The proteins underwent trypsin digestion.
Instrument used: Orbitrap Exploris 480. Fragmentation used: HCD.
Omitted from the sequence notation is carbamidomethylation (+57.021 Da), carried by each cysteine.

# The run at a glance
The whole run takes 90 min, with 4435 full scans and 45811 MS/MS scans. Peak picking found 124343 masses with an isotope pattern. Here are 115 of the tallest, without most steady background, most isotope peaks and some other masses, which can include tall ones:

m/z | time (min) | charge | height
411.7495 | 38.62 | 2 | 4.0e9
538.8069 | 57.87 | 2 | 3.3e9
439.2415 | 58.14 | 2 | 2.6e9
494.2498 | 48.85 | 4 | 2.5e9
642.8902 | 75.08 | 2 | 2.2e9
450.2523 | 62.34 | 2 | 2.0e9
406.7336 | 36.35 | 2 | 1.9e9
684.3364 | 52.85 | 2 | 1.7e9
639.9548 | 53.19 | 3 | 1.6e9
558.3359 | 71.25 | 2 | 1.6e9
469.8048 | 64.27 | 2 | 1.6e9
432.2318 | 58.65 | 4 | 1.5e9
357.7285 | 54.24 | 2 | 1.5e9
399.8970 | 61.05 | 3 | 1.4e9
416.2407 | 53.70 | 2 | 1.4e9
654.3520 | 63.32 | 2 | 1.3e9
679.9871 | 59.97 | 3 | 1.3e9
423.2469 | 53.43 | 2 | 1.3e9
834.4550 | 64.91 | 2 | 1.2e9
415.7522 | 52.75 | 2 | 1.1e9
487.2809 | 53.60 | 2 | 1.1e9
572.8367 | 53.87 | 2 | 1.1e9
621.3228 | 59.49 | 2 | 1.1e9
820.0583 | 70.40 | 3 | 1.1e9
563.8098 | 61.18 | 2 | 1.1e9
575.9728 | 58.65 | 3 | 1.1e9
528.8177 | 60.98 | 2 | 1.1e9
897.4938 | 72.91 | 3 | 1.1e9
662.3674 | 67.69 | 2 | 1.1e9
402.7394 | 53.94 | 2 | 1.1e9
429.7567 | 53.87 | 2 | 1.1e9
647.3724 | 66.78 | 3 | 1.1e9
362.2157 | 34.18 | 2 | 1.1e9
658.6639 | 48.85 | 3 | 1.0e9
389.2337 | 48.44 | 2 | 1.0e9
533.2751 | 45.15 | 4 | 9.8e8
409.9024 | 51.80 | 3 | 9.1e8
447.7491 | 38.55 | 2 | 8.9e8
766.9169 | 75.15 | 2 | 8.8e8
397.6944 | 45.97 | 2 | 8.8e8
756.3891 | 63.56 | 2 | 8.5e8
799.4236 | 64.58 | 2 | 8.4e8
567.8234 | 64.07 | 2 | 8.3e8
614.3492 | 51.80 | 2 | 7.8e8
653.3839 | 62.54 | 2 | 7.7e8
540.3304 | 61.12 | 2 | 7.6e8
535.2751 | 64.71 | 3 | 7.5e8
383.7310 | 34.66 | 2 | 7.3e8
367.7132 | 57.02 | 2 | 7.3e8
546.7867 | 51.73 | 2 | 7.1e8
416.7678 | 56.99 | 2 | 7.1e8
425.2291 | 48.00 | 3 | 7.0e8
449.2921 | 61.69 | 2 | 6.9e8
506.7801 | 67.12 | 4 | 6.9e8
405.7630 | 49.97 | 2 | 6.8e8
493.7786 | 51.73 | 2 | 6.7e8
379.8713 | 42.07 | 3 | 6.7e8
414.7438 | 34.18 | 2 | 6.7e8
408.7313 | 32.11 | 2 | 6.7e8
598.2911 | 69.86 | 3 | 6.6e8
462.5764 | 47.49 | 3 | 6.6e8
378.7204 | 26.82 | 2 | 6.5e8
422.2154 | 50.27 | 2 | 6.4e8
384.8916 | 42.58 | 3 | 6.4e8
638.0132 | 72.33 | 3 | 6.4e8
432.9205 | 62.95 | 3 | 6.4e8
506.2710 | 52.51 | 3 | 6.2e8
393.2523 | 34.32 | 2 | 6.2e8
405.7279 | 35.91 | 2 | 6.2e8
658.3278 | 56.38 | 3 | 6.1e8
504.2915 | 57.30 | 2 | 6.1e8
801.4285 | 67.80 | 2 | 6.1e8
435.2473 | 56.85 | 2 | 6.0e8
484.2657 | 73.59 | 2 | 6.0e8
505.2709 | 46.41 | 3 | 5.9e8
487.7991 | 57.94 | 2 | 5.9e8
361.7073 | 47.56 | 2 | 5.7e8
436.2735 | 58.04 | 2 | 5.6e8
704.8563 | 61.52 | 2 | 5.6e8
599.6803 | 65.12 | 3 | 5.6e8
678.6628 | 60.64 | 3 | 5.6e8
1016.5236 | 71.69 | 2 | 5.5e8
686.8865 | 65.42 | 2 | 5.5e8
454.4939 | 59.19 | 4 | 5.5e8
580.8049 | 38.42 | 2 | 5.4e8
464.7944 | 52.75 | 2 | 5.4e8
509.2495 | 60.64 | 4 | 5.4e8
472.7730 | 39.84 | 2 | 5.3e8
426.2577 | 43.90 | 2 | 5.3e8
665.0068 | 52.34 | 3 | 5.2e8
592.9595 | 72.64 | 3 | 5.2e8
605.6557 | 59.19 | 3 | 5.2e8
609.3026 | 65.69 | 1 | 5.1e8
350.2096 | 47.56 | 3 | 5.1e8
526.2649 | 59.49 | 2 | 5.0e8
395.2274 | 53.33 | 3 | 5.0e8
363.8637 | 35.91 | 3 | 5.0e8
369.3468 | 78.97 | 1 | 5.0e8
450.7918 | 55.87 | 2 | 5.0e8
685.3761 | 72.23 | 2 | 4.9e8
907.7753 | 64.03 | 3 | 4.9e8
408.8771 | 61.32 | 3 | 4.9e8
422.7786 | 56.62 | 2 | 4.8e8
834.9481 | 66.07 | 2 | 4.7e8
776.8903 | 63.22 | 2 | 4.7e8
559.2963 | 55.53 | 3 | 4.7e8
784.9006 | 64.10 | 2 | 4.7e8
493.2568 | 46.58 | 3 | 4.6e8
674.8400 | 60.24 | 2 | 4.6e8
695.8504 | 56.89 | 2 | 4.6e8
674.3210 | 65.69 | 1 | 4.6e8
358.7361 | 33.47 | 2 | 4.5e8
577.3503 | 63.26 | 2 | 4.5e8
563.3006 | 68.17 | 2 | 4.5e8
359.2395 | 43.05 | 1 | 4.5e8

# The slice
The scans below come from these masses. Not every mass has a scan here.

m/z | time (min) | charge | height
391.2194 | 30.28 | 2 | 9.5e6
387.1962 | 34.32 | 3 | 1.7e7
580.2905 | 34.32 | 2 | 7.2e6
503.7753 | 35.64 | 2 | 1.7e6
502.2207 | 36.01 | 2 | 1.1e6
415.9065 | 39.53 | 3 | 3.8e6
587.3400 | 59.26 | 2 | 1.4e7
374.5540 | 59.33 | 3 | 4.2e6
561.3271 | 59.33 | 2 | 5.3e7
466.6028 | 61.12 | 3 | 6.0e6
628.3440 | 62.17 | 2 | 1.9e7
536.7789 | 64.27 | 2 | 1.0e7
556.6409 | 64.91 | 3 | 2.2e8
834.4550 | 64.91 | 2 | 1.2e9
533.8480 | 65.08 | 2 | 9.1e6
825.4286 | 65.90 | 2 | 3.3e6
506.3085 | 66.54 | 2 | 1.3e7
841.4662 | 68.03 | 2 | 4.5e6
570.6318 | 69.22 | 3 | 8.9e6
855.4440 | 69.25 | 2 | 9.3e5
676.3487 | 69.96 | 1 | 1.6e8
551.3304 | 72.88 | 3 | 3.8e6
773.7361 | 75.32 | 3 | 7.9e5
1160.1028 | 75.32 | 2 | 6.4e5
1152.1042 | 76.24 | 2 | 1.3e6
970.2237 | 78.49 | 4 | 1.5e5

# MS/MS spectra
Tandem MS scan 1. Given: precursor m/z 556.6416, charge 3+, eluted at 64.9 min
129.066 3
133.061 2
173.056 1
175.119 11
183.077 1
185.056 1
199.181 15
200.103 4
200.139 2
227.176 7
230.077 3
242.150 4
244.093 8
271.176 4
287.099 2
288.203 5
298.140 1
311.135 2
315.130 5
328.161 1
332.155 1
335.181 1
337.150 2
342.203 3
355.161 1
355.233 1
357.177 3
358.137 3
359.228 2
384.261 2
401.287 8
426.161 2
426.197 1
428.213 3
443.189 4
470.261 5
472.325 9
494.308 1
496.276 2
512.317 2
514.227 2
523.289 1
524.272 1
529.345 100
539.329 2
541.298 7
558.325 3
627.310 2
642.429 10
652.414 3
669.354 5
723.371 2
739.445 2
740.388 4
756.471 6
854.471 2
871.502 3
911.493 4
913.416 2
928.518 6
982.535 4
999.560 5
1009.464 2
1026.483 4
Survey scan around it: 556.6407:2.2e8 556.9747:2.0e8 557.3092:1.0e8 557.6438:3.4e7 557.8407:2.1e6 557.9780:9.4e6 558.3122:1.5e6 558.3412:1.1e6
Possible sequences:
* LLDQAQAGDNIGALLR | 99%
Peak assignments:
  129.066 int. AG
  173.056 int. GD
  175.119 y1+
  199.181 a2+
  200.103 int. QA
  227.176 b2+
  230.077 int. DN
  242.150 int. IGA
  244.093 int. DQ
  271.176 y2-NH3+
  287.099 int. GDN
  288.203 y2+
  315.130 int. DQA
  328.161 int. QAQ
  342.203 b3+
  355.233 int. IGAL
  357.177 int. LDQ
  358.137 int. AGDN
  384.261 y3-NH3+
  401.287 y3+
  428.213 int. LDQA
  443.189 int. DQAQ
  470.261 b4+
  472.325 y4+
  512.317 y5-NH3+
  523.289 b5-H2O+
  524.272 b5-NH3+
  529.345 y5+
  541.298 b5+
  642.429 y6+
  669.354 b6+
  723.371 b7-NH3+
  739.445 y7-NH3+
  740.388 b7+
  756.471 y7+
  854.471 y8-NH3+
  871.502 y8+
  911.493 y9-NH3+
  928.518 y9+
  982.535 y10-NH3+
  999.560 y10+
  1009.464 b10-NH3+
  1026.483 b10+

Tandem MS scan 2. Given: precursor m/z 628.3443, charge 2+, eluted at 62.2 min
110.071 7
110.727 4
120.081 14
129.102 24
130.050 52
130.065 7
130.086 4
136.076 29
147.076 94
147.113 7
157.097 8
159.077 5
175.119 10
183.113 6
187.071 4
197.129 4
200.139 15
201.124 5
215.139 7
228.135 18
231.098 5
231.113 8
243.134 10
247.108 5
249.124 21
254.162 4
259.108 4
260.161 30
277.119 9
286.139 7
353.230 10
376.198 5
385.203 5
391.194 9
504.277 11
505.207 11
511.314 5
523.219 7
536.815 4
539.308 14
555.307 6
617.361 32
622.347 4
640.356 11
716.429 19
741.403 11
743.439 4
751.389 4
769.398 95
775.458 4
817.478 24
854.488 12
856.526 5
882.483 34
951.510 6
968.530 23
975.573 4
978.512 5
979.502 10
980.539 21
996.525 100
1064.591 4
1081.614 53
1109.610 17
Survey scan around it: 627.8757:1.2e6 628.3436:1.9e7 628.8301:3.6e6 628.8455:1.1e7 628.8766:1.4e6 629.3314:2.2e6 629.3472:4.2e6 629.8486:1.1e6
Possible sequences:
* RPVWTEINLQ | 99%
Peak assignments:
  130.050 y1-NH3+
  147.076 y1+
  197.129 int. PV
  200.139 int. IN-CO
  228.135 int. IN
  231.098 int. TE
  243.134 y2-NH3+
  254.162 b2+
  260.161 y2+
  353.230 b3+
  376.198 b6-H2O++
  385.203 b6++
  511.314 a4+
  539.308 b4+
  555.307 b9++
  622.347 b5-H2O+
  640.356 b5+
  741.403 a6+
  751.389 b6-H2O+
  769.398 b6+
  854.488 a7+
  882.483 b7+
  968.530 a8+
  978.512 b8-H2O+
  979.502 b8-NH3+
  996.525 b8+
  1081.614 a9+
  1109.610 b9+

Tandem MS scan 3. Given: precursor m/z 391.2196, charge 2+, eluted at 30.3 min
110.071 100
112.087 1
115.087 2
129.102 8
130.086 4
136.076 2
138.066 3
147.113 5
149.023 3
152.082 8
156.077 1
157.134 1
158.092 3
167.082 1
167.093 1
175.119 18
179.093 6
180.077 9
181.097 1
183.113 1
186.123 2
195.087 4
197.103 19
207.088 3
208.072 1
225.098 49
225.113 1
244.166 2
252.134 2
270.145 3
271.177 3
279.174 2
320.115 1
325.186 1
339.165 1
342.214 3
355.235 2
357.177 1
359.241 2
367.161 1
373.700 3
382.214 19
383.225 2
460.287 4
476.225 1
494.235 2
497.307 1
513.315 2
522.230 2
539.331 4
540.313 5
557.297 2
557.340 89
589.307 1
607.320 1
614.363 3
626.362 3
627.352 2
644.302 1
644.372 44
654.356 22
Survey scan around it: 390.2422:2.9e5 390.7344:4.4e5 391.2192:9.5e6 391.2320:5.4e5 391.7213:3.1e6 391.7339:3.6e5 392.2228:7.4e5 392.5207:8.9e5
Possible sequences:
* HSPTALR | 99%
Peak assignments:
  110.071 Imm-H
  112.087 Imm-R-NH3
  158.092 y1-NH3+
  175.119 y1+
  197.103 a2+
  207.088 b2-H2O+
  225.098 b2+
  252.134 int. PTA-H2O
  270.145 int. PTA
  271.177 y2-NH3+
  279.174 y5++
  342.214 y3-NH3+
  357.177 int. SPTA
  359.241 y3+
  382.214 p-H2O++
  460.287 y4+
  476.225 b5-H2O+
  494.235 b5+
  539.331 y5-H2O+
  540.313 y5-NH3+
  557.340 y5+
  589.307 b6-H2O+
  607.320 b6+
  626.362 y6-H2O+
  644.372 y6+

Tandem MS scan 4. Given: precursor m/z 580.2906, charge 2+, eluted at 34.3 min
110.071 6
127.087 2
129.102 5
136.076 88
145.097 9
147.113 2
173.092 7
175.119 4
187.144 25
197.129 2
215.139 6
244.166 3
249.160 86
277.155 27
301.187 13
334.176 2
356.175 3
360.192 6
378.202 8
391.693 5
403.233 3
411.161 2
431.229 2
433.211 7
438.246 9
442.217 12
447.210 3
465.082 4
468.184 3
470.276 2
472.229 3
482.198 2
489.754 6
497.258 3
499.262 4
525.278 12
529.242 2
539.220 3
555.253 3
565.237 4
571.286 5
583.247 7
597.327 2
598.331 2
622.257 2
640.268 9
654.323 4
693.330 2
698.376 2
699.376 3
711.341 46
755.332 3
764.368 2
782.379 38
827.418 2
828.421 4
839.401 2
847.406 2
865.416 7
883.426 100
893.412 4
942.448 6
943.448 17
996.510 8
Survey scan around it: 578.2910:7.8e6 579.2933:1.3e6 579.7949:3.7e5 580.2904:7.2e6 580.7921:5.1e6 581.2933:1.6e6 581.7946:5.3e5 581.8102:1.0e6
Possible sequences:
* YLTAGESHGPK | 99%
Peak assignments:
  110.071 Imm-H
  129.102 y1-H2O+
  136.076 Imm-Y
  145.097 int. TA-CO
  147.113 y1+
  173.092 int. TA
  187.144 int. LT-CO
  197.129 int. LT-H2O
  215.139 int. LT
  244.166 y2+
  249.160 a2+
  277.155 b2+
  301.187 y3+
  356.175 y7++
  360.192 b3-H2O+
  378.202 b3+
  391.693 y8++
  411.161 int. GESH
  431.229 b4-H2O+
  433.211 y9-H2O++
  438.246 y4+
  442.217 y9++
  489.754 y10-H2O++
  525.278 y5+
  571.286 p-H2O++
  654.323 y6+
  693.330 y7-H2O+
  711.341 y7+
  764.368 y8-H2O+
  782.379 y8+
  865.416 y9-H2O+
  883.426 y9+
  996.510 y10+

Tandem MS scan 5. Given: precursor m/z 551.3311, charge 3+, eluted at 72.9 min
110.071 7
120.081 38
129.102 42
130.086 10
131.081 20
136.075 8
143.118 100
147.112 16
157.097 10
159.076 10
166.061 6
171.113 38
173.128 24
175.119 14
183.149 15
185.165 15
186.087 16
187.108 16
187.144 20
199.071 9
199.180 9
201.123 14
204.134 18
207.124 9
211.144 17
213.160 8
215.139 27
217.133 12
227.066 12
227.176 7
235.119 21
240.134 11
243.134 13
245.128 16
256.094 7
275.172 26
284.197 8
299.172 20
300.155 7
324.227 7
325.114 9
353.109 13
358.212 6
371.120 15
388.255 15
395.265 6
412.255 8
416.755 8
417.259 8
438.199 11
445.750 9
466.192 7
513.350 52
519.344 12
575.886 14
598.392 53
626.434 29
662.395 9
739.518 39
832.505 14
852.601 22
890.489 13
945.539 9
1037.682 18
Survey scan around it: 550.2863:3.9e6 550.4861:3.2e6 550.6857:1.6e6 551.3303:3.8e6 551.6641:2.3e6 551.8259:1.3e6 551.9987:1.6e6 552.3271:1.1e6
Possible sequences:
* EDGSILGQLLLPLKR | 99%
Peak assignments:
  175.119 y1+
  227.066 b2-H2O+
  284.197 int. ILG
  299.172 int. LGQ
  324.227 int. LLP
  371.120 b4-H2O+
  412.255 int. ILGQ
  513.350 y4+
  519.344 y9++
  575.886 y10++
  626.434 y5+
  739.518 y6+
  852.601 y7+
  1037.682 y9+

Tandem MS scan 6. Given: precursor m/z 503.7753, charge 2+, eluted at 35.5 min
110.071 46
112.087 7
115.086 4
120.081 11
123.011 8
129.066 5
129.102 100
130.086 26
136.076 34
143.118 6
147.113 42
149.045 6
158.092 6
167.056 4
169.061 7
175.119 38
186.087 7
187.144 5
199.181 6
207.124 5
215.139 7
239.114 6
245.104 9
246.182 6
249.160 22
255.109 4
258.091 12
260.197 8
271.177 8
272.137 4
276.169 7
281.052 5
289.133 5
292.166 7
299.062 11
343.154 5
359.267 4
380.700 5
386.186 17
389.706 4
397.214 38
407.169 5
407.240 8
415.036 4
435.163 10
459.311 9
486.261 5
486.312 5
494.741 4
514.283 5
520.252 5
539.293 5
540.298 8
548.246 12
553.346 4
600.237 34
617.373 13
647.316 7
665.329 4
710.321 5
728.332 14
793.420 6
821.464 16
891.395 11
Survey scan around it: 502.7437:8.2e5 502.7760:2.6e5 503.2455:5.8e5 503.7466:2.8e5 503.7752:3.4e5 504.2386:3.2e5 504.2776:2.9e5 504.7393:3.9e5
Possible sequences:
* GQGFGSAVKR | 90%
Peak assignments:
  112.087 Imm-R-NH3
  120.081 Imm-F
  158.092 a2+
  169.061 b2-NH3+
  175.119 y1+
  186.087 b2+
  617.373 y6+
  821.464 y8+

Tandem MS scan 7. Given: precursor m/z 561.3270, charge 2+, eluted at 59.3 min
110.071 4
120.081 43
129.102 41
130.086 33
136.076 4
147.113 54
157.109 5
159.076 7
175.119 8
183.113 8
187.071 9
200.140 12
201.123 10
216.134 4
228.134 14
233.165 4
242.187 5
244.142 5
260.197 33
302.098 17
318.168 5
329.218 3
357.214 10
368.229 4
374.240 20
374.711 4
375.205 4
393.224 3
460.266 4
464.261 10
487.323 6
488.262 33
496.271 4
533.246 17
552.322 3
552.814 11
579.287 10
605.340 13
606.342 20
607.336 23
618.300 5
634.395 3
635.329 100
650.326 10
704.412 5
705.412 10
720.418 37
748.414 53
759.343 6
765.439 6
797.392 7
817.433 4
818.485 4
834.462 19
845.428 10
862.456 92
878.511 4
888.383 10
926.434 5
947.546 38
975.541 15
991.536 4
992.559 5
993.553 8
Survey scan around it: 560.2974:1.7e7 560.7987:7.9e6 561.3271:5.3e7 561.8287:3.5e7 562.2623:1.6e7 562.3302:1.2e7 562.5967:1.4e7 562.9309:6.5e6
Possible sequences:
* RSPFFINLK | 99%
Peak assignments:
  120.081 Imm-F
  129.102 y1-H2O+
  130.086 y1-NH3+
  147.113 y1+
  200.140 int. IN-CO
  228.134 int. IN
  242.187 y2-H2O+
  244.142 b2+
  260.197 y2+
  318.168 b5++
  357.214 y3-NH3+
  374.240 y3+
  374.711 b6++
  375.205 int. FIN
  460.266 a4+
  487.323 y4+
  488.262 b4+
  552.322 p-H2O++
  552.814 p-NH3++
  607.336 a5+
  618.300 b5-NH3+
  634.395 y5+
  635.329 b5+
  720.418 a6+
  748.414 b6+
  834.462 a7+
  845.428 b7-NH3+
  862.456 b7+
  878.511 y7+
  947.546 a8+
  975.541 b8+
Probable co-eluting peptide: FRDNPEEFADAFAR, 3+, precursor 562.26. Ions: y1+ 175.119, y3+ 393.224, y4+ 464.261, b4+ 533.246, y5+ 579.287, y6+ 650.326, b6+ 759.343, y7+ 797.392, b7+ 888.383, y8+ 926.434

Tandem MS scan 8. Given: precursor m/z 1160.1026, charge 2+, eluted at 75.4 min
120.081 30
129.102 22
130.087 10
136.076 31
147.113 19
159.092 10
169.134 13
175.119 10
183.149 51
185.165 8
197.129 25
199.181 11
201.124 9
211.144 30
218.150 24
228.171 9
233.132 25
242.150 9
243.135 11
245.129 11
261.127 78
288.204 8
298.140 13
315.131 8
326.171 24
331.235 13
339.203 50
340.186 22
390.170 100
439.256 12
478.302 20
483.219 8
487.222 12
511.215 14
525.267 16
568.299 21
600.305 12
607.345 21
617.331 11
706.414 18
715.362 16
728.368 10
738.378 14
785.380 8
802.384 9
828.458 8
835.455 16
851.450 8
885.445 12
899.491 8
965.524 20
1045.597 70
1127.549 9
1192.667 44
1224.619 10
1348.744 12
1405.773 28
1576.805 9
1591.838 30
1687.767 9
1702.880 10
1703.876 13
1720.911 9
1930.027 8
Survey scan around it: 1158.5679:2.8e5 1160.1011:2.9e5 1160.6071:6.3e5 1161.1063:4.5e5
Possible sequences:
* M(+15.99)LEPIQGEGGVFPLEVEFLAK | 99%
Peak assignments:
  120.081 Imm-F
  129.102 y1-H2O+
  130.087 y1-NH3+
  147.113 y1+
  183.149 int. PI-CO
  197.129 b2-CH4SO+
  201.124 y2-NH3+
  211.144 int. PI
  218.150 y2+
  233.132 a2+
  242.150 int. IQ
  243.135 int. LE
  245.129 int. FP
  261.127 b2+
  315.131 int. QGE
  326.171 b3-CH4SO+
  331.235 y3+
  339.203 int. PIQ
  340.186 int. LEP
  390.170 b3+
  439.256 int. PLEV
  478.302 y4+
  487.222 b4+
  525.267 int. PIQGE
  568.299 int. PLEVE
  600.305 b5+
  607.345 y5+
  706.414 y6+
  715.362 int. PLEVEF
  728.368 b6+
  785.380 b7+
  835.455 y7+
  851.450 y16-H2O++
  965.524 y18++
  1045.597 y9+
  1127.549 b11+
  1192.667 y10+
  1348.744 y12+
  1405.773 y13+
  1591.838 y15+
  1702.880 y16-NH3+
  1703.876 y16-NH3+ isotope
  1930.027 y18+

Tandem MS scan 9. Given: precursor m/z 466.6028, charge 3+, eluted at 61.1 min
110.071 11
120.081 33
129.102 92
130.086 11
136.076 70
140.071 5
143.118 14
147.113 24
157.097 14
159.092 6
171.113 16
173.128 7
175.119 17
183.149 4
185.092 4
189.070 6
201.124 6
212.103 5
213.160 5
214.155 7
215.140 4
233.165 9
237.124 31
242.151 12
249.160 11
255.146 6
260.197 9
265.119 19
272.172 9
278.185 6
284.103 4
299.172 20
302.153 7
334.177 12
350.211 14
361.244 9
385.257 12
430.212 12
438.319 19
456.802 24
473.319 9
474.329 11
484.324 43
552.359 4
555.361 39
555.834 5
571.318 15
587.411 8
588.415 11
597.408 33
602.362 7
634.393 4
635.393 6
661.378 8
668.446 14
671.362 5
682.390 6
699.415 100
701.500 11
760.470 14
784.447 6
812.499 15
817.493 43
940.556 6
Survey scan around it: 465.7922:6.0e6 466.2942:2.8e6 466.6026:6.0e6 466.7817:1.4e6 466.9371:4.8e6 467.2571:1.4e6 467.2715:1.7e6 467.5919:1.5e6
Possible sequences:
* GVMGLQIPEIGRK | 99%
Peak assignments:
  129.102 a2+
  130.086 y1-NH3+
  147.113 y1+
  157.097 b2+
  299.172 int. GLQ
  302.153 int. MGL
  350.211 y6++
  430.212 int. MGLQ
  473.319 y4+
  555.834 y10++
  602.362 y5+
  682.390 y6-NH3+
  699.415 y6+
  812.499 y7+
  940.556 y8+
Probable co-eluting peptide: IGYLVIPR, 2+, precursor 465.79. Ions: b2+ 171.113, y1+ 175.119, y2+ 272.172, b3+ 334.177, y3+ 385.257, y4+ 484.324, y5+ 597.408, y6+ 760.470, y7+ 817.493

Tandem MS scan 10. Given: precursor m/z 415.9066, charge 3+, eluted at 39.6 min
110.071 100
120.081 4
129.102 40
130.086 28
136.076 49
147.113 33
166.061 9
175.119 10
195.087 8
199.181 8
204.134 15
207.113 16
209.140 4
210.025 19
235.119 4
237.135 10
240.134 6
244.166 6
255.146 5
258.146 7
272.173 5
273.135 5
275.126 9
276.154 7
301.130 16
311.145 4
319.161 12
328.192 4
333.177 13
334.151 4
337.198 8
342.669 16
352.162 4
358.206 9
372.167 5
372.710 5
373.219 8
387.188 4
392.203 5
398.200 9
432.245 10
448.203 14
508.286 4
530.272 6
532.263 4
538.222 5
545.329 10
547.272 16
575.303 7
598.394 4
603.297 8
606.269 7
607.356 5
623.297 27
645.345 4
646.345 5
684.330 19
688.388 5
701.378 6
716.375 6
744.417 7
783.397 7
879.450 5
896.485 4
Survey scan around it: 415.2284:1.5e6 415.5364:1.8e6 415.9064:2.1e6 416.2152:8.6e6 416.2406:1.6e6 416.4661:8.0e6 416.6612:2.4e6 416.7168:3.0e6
Possible sequences:
* KKDESIIIDGK | 99%
Peak assignments:
  129.102 b2++
  130.086 y1-NH3+
  147.113 y1+
  204.134 y2+
  319.161 y3+
  432.245 y4+
  545.329 y5+
  701.378 b6+
Probable co-eluting peptide: AYHHGTVLVHVDGEK, 4+, precursor 416.22. Ions: y2+ 276.154, y3+ 333.177, b3+ 372.167, y4+ 448.203, y5+ 547.272, y6+ 684.330, y7+ 783.397, b8+ 879.450, y8+ 896.485

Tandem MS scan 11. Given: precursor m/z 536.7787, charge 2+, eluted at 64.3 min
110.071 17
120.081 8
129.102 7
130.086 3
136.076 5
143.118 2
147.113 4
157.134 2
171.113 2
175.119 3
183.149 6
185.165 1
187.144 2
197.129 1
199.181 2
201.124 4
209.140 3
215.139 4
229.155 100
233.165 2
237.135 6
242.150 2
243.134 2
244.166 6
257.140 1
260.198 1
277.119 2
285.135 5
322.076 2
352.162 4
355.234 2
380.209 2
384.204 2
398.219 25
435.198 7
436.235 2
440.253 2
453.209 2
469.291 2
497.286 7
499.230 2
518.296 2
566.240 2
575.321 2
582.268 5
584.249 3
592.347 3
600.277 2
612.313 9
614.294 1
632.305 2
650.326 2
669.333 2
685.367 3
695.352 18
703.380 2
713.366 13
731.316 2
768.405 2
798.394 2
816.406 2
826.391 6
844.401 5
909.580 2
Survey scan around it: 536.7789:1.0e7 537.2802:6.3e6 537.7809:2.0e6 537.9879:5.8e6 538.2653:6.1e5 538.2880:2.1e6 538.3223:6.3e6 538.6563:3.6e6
Possible sequences:
* IFHVDTMPI | 98%
Peak assignments:
  110.071 Imm-H
  120.081 Imm-F
  209.140 int. HV-CO
  229.155 y2+
  233.165 a2+
  237.135 int. HV
  257.140 int. FH-CO
  285.135 int. FH
  352.162 int. HVD
  380.209 b3-H2O+
  384.204 int. FHV
  398.219 b3+
  453.209 int. HVDT
  469.291 a4+
  497.286 b4+
  499.230 int. FHVD
  612.313 b5+
  685.367 a6+
  695.352 b6-H2O+
  713.366 b6+
  816.406 a7+
  826.391 b7-H2O+
  844.401 b7+

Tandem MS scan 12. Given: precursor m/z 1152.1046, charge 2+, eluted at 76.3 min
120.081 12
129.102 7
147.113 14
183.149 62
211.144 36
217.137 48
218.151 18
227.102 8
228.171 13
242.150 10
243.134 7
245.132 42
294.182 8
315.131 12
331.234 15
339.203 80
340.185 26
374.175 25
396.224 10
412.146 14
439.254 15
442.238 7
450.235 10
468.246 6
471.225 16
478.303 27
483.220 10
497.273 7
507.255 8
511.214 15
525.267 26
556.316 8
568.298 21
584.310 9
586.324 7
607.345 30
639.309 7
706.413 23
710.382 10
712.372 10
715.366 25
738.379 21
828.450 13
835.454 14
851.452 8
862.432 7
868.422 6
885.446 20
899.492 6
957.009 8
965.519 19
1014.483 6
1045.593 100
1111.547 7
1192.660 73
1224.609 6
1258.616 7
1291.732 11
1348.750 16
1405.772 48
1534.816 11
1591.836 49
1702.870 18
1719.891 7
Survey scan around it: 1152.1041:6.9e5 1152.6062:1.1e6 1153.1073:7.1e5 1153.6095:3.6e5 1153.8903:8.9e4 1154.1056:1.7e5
Against scan 8, the neutral mass is about 16.00 Da lighter. Recurring here: scan 8's y6+, y7+, y9+, y10+, y12+, y13+, y15+ and y18++. Moved by the same mass: that scan's b2+ to 245.132, b3+ to 374.175, b4+ to 471.225, b5+ to 584.310, b6+ to 712.372.
Possible sequences:
* MLEPIQGEGGVFPLEVEFLAK | 99%
Peak assignments:
  120.081 Imm-F
  129.102 y1-H2O+
  147.113 y1+
  183.149 int. PI-CO
  211.144 int. PI
  217.137 a2+
  218.151 y2+
  227.102 int. EP
  242.150 int. IQ
  243.134 int. LE
  245.132 b2+
  315.131 int. QGE
  331.234 y3+
  339.203 int. PIQ
  340.185 int. LEP
  374.175 b3+
  396.224 int. PIQG
  439.254 int. PLEV
  468.246 int. EPIQ
  471.225 b4+
  478.303 y4+
  525.267 int. PIQGE
  556.316 a5+
  568.298 int. PLEVE
  584.310 b5+
  607.345 y5+
  706.413 y6+
  712.372 b6+
  715.366 int. PLEVEF
  835.454 y7+
  851.452 y16-H2O++
  957.009 y18-NH3++
  965.519 y18++
  1045.593 y9+
  1111.547 b11+
  1192.660 y10+
  1258.616 b12+
  1291.732 y11+
  1348.750 y12+
  1405.772 y13+
  1534.816 y14+
  1591.836 y15+
  1702.870 y16-NH3+
  1719.891 y16+

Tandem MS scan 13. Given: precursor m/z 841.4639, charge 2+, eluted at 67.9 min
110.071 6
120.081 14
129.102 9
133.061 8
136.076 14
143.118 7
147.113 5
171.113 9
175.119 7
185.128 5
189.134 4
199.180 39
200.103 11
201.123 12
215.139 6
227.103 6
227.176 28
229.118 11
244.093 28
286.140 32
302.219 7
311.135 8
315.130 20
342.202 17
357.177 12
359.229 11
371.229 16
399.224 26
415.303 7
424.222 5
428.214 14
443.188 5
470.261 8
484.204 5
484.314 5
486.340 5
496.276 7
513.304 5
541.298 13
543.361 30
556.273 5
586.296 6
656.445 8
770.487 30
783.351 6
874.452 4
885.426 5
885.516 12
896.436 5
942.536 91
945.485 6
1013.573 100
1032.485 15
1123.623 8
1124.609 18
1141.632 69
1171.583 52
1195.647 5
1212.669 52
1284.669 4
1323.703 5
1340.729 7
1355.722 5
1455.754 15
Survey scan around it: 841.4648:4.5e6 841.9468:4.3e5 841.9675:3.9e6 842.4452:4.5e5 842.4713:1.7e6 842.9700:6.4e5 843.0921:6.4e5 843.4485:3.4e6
Compared with scan 1, this peptide measures about 14.01 Da heavier. Shared peaks include that scan's b2+, b3+, b4+ and b5+. Moved by the same mass: scan 1's y1+ to 189.134, y2+ to 302.219, y3+ to 415.303, y4+ to 486.340, y5+ to 543.361.
Possible sequences:
* LLDQAQAGDNIGALLR(+14.02) | 90%
Peak assignments:
  143.118 int. IG-CO
  171.113 int. IG
  185.128 int. AL
  189.134 y1+
  199.180 a2+
  200.103 int. QA
  201.123 int. LD-CO
  227.176 b2+
  229.118 int. LD
  244.093 int. DQ
  302.219 y2+
  315.130 int. DQA
  342.202 b3+
  357.177 int. LDQ
  415.303 y3+
  428.214 int. LDQA
  443.188 int. DQAQ
  470.261 b4+
  486.340 y4+
  513.304 a5+
  541.298 b5+
  543.361 y5+
  656.445 y6+
  770.487 y7+
  885.516 y8+
  942.536 y9+
  1013.573 y10+
  1123.623 y11-H2O+
  1124.609 y11-NH3+
  1141.632 y11+
  1195.647 y12-NH3+
  1212.669 y12+
  1323.703 y13-NH3+
  1340.729 y13+
  1455.754 y14+

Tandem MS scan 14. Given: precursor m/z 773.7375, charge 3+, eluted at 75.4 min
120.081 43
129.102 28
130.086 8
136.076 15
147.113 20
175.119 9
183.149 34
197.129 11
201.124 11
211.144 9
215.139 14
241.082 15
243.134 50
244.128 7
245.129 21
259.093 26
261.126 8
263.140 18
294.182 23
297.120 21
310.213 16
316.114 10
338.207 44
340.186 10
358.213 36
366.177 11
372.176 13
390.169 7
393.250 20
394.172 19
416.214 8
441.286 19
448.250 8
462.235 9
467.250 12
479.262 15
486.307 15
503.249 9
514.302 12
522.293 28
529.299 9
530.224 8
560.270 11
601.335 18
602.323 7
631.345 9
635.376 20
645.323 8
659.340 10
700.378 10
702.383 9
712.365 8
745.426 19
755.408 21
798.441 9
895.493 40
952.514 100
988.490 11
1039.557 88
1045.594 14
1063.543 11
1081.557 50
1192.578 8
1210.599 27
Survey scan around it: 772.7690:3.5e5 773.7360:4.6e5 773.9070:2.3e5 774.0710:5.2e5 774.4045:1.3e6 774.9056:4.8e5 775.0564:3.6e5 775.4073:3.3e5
Possible sequences:
* M(+15.99)LEPIQGEGGVFPLEVEFLAK | 25%
Peak assignments:
  120.081 Imm-F
  129.102 y1-H2O+
  130.086 y1-NH3+
  147.113 y1+
  197.129 b2-CH4SO+
  201.124 y2-NH3+
  261.126 b2+
  390.169 b3+
  514.302 y9-H2O++
  1045.594 y9+
  1063.543 b11-CH4SO+

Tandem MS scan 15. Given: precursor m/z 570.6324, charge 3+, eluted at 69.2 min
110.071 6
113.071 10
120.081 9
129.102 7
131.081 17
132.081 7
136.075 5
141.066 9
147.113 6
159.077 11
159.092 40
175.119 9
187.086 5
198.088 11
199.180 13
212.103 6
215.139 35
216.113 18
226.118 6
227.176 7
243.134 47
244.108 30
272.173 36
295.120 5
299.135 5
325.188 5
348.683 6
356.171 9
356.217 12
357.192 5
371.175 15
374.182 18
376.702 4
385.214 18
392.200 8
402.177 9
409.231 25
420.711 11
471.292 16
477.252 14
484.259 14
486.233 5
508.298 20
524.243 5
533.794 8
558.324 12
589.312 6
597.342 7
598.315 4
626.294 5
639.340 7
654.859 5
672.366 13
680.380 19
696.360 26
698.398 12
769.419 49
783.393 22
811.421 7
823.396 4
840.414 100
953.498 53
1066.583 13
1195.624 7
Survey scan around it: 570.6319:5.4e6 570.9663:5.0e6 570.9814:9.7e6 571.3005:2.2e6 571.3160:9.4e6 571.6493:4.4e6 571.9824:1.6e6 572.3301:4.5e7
Possible sequences:
* GTGWIEILGSGMVHPR | 99%
Peak assignments:
  110.071 Imm-H
  131.081 a2+
  141.066 b2-H2O+
  159.077 b2+
  159.092 Imm-W
  175.119 y1+
  198.088 b3-H2O+
  199.180 int. IL-CO
  215.139 int. IE-CO
  216.113 int. GW-CO
  227.176 int. IL
  243.134 int. IE
  244.108 int. GW
  272.173 y2+
  348.683 y6++
  356.217 int. IEI
  357.192 int. GWI
  374.182 a4+
  392.200 y7++
  402.177 b4+
  409.231 y3+
  420.711 y8++
  477.252 y9++
  486.233 int. GWIE
  508.298 y4+
  533.794 y10++
  589.312 y11-H2O++
  598.315 y11++
  626.294 b6-H2O+
  639.340 y5+
  654.859 y12++
  696.360 y6+
  783.393 y7+
  840.414 y8+
  953.498 y9+
  1066.583 y10+
  1195.624 y11+
Probable co-eluting peptide: CPLIITMLPNSPQVK, 3+, precursor 570.98. Ions: y1+ 147.113, b3+ 371.175, y4+ 471.292, b4+ 484.259, y5+ 558.324, b5+ 597.342, y6+ 672.366, y7+ 769.419

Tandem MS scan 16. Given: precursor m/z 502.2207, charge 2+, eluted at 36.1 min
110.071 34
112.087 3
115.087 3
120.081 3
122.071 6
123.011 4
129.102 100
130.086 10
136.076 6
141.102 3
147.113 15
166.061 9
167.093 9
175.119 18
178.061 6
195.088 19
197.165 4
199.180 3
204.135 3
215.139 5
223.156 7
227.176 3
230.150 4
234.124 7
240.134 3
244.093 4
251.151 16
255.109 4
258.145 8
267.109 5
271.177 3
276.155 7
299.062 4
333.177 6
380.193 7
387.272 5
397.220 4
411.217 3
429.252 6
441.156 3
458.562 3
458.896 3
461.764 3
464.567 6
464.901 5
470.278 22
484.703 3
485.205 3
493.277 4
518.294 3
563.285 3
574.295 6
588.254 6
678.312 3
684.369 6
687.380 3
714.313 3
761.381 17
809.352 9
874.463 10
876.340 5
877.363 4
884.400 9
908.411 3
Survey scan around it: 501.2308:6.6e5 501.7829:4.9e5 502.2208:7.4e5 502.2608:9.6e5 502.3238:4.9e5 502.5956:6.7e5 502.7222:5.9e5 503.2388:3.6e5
Possible sequences:
* GHMDMVGEK | 99%
Peak assignments:
  110.071 Imm-H
  129.102 y1-H2O+
  130.086 y1-NH3+
  147.113 y1+
  167.093 a2+
  195.088 b2+
  258.145 y2-H2O+
  276.155 y2+
  333.177 y3+
  441.156 b4+
  563.285 y5+
  678.312 y6+
  809.352 y7+

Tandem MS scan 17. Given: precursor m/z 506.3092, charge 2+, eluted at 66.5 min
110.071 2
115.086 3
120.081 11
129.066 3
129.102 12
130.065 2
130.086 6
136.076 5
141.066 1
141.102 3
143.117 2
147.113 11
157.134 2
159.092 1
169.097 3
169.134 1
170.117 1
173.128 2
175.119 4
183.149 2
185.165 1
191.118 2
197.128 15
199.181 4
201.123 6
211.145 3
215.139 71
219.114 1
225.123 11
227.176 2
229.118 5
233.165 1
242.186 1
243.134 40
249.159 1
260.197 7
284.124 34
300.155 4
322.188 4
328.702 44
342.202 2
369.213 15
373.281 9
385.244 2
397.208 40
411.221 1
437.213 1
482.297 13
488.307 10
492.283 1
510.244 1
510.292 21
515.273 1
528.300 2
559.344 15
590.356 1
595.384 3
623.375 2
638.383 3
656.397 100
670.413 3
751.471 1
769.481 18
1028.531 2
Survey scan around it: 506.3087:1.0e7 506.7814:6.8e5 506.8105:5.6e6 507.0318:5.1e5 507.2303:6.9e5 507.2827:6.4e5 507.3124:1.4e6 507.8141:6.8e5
Possible sequences:
* ELLPADLLK | 99%
Peak assignments:
  129.102 y1-H2O+
  130.086 y1-NH3+
  141.102 int. PA-CO
  147.113 y1+
  169.097 int. PA
  183.149 int. LP-CO
  199.181 int. LL-CO
  201.123 int. DL-CO
  211.145 int. LP
  215.139 a2+
  225.123 b2-H2O+
  227.176 int. LL
  229.118 int. DL
  242.186 y2-H2O+
  243.134 b2+
  260.197 y2+
  284.124 int. PAD
  300.155 int. ADL
  328.702 y6++
  342.202 int. DLL
  373.281 y3+
  385.244 y7++
  397.208 int. LPAD
  488.307 y4+
  510.292 int. PADLL
  559.344 y5+
  638.383 y6-H2O+
  656.397 y6+
  751.471 y7-H2O+
  769.481 y7+

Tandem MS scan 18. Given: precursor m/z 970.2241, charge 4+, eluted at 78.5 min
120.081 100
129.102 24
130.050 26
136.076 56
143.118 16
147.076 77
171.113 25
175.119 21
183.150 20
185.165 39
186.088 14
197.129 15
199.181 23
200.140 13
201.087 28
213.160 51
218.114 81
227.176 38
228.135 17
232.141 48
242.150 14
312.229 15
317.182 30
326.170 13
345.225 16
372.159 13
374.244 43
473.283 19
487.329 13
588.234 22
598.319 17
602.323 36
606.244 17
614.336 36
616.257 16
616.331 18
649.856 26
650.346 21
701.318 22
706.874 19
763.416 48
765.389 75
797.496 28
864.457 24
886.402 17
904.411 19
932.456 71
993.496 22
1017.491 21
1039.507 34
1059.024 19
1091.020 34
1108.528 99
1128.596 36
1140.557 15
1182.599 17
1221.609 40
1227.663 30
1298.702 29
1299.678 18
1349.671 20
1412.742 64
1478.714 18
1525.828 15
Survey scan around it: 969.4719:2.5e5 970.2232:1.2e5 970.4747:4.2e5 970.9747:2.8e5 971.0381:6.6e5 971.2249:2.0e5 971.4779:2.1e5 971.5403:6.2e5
Possible sequences:
* TGGSSLLPCQGVFFFVGM(+15.99)IPATEFLQNSGIEMDRR | 60%
Peak assignments:
  120.081 Imm-F
  175.119 y1+
  598.319 b7-H2O+
  616.331 b7+
  932.456 y16++
  1059.024 y19-CH4SO++
  1091.020 y19++
  1140.557 y20++
  1221.609 y32+++

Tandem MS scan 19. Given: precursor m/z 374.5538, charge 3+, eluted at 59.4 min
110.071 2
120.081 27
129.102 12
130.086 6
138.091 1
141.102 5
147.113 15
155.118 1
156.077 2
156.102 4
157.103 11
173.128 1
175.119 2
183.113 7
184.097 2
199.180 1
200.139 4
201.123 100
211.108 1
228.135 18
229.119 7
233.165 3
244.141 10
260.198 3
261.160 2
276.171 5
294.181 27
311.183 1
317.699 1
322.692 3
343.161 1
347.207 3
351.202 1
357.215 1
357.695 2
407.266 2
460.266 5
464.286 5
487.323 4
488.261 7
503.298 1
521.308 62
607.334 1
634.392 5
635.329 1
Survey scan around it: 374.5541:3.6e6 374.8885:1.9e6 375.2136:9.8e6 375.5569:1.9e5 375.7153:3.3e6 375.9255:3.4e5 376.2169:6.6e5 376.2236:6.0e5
Same neutral mass as scan 7, at another charge and at about the same time. The peaks in common include that scan's b2+, b4+, b5+, y1+, y2+, y4+ and y5+.
Possible sequences:
* RSPFFINLK | 99%
Peak assignments:
  120.081 Imm-F
  129.102 y1-H2O+
  130.086 y1-NH3+
  147.113 y1+
  244.141 b2+
  260.198 y2+
  261.160 y6+++
  317.699 y5++
  357.215 y3-NH3+
  460.266 a4+
  487.323 y4+
  488.261 b4+
  607.334 a5+
  634.392 y5+
  635.329 b5+
Probable co-eluting peptide: DLGGIFK, 2+, precursor 375.21. Ions: b2+ 229.119, y2+ 294.181, b4+ 343.161, y3+ 407.266, y4+ 464.286, y5+ 521.308

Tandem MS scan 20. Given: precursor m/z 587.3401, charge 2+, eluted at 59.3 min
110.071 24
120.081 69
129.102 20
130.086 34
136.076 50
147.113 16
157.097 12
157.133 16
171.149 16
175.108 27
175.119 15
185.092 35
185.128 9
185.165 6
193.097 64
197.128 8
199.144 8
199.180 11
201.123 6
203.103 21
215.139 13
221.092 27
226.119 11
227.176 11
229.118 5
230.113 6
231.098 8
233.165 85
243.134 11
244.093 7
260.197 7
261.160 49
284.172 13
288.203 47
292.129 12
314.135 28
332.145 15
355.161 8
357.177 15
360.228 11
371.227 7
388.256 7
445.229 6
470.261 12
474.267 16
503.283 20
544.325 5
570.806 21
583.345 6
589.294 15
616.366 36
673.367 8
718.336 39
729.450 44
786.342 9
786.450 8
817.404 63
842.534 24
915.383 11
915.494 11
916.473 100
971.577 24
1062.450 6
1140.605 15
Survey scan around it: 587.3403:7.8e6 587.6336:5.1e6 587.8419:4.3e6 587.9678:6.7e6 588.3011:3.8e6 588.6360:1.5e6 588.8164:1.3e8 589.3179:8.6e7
Possible sequences:
* TTEIILDQIK | 99%
Peak assignments:
  129.102 y1-H2O+
  130.086 y1-NH3+
  147.113 y1+
  175.108 a2+
  185.092 b2-H2O+
  203.103 b2+
  260.197 y2+
  314.135 b3-H2O+
  332.145 b3+
  357.177 int. LDQ
  371.227 y3-NH3+
  388.256 y3+
  445.229 b4+
  470.261 int. ILDQ
  503.283 y4+
  616.366 y5+
  729.450 y6+
  842.534 y7+
  971.577 y8+
Probable co-eluting peptide: GYALSEPQEIEFIHK, 3+, precursor 587.63. Ions: b2+ 221.092, y2+ 284.172, b3+ 292.129, y4+ 544.325, y5+ 673.367, b7+ 718.336, y6+ 786.450, y7+ 915.494, y9+ 1140.605

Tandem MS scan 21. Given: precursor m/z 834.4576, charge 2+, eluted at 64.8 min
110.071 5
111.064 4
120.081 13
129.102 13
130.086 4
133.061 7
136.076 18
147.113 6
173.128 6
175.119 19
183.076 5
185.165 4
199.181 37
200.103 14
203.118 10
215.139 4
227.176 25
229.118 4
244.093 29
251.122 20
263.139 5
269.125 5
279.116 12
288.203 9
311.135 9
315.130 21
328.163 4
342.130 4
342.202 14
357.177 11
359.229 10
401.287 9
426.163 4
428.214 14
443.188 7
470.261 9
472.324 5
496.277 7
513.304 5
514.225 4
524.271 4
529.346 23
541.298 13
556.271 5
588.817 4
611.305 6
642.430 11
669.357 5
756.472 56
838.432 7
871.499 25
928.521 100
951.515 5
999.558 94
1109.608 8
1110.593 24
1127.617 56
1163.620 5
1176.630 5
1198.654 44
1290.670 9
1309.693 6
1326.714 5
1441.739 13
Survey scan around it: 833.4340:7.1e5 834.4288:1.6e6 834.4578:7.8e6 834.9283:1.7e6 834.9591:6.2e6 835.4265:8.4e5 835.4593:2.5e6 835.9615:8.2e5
Same neutral mass as scan 1, at another charge and at about the same time. Recurring here: that scan's y3+, y4+, y5+, y6+, y7+, y8+, y9+ and y10+.
Possible sequences:
* LLDQAQAGDNIGALLR | 99%
Peak assignments:
  175.119 y1+
  199.181 a2+
  200.103 int. QA
  227.176 b2+
  229.118 int. LD
  244.093 int. DQ
  288.203 y2+
  315.130 int. DQA
  328.163 int. QAQ
  342.202 b3+
  357.177 int. LDQ
  401.287 y3+
  428.214 int. LDQA
  443.188 int. DQAQ
  470.261 b4+
  472.324 y4+
  513.304 a5+
  524.271 b5-NH3+
  529.346 y5+
  541.298 b5+
  642.430 y6+
  669.357 b6+
  756.472 y7+
  871.499 y8+
  928.521 y9+
  999.558 y10+
  1109.608 y11-H2O+
  1110.593 y11-NH3+
  1127.617 y11+
  1198.654 y12+
  1309.693 y13-NH3+
  1326.714 y13+
  1441.739 y14+

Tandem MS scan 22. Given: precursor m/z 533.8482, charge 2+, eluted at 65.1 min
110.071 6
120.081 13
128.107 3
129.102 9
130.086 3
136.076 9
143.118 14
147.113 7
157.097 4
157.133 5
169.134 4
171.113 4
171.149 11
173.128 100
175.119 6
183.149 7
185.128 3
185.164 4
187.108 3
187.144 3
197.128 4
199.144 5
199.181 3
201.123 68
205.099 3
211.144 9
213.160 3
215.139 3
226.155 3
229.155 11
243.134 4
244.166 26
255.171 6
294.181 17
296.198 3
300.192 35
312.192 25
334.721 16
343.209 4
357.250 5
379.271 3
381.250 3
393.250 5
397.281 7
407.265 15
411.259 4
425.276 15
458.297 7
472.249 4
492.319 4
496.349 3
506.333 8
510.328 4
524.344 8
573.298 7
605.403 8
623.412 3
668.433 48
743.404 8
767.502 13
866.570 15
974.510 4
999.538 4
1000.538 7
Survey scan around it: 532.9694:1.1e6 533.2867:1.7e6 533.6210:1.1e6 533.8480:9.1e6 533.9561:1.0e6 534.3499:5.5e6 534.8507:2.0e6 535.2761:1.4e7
Possible sequences:
* SIVVPITIPK | 99%
Peak assignments:
  129.102 y1-H2O+
  130.086 y1-NH3+
  147.113 y1+
  169.134 int. VP-CO
  171.149 int. VV-CO
  173.128 a2+
  183.149 int. PI-CO
  185.164 int. IV-CO
  187.144 int. IT-CO
  197.128 int. VP
  199.144 int. VV
  201.123 b2+
  211.144 int. PI
  213.160 int. IV
  215.139 int. IT
  226.155 y2-H2O+
  244.166 y2+
  294.181 int. PIT-H2O
  296.198 int. VVP
  300.192 b3+
  312.192 int. PIT
  334.721 y6++
  357.250 y3+
  381.250 b4-H2O+
  411.259 int. VPIT
  425.276 y8-NH3++
  458.297 y4+
  668.433 y6+
  767.502 y7+
  866.570 y8+
Probable co-eluting peptide: VGDEIEIVGLTEAPR, 3+, precursor 533.29. Ions: b2+ 157.097, y1+ 175.119, y3+ 343.209, y4+ 472.249, y5+ 573.298, y7+ 743.404

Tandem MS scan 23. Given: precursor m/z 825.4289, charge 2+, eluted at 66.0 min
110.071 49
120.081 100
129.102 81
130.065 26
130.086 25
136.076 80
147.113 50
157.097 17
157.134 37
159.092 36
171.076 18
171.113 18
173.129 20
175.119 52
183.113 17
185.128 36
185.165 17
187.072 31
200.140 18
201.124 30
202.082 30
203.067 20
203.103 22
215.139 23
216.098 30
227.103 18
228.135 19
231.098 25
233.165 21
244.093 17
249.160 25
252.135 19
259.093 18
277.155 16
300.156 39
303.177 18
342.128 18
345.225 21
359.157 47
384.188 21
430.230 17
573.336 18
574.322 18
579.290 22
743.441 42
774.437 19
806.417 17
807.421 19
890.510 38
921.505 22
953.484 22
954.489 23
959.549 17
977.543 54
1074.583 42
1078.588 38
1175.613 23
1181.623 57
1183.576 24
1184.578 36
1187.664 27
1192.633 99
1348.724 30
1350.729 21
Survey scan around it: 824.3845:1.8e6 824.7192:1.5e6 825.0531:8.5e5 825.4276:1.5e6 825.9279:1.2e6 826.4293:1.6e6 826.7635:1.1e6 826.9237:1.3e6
Possible sequences:
* SDVGVNTSFGLVEGLR | 99%
Peak assignments:
  120.081 Imm-F
  175.119 y1+
  203.067 b2+
  300.156 int. EGL
  345.225 y3+
  359.157 b4+
  573.336 y5+
  743.441 y7+
  890.510 y8+
  977.543 y9+
  1078.588 y10+
  1175.613 y11-NH3+
  1192.633 y11+
  1348.724 y13+

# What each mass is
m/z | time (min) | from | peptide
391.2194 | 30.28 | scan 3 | HSPTALR
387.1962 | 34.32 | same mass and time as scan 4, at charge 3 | YLTAGESHGPK
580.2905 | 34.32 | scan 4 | YLTAGESHGPK
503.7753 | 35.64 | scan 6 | GQGFGSAVKR
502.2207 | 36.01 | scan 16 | GHMDMVGEK
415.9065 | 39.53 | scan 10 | KKDESIIIDGK
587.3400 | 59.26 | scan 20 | TTEIILDQIK
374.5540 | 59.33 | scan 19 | RSPFFINLK
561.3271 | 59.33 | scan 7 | RSPFFINLK
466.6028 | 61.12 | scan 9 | GVMGLQIPEIGRK
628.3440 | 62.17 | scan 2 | RPVWTEINLQ
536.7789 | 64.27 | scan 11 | IFHVDTMPI
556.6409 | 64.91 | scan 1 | LLDQAQAGDNIGALLR
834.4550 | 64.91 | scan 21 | LLDQAQAGDNIGALLR
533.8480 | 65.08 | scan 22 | SIVVPITIPK
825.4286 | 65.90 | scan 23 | SDVGVNTSFGLVEGLR
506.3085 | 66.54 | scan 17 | ELLPADLLK
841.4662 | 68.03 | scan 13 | LLDQAQAGDNIGALLR(+14.02)
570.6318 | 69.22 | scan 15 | GTGWIEILGSGMVHPR
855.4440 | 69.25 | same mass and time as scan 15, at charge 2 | GTGWIEILGSGMVHPR
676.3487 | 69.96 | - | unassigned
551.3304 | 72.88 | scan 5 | EDGSILGQLLLPLKR
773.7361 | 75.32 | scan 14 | M(+15.99)LEPIQGEGGVFPLEVEFLAK (only a guess)
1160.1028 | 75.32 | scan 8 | M(+15.99)LEPIQGEGGVFPLEVEFLAK
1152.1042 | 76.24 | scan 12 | MLEPIQGEGGVFPLEVEFLAK
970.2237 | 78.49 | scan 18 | TGGSSLLPCQGVFFFVGM(+15.99)IPATEFLQNSGIEMDRR (uncertain)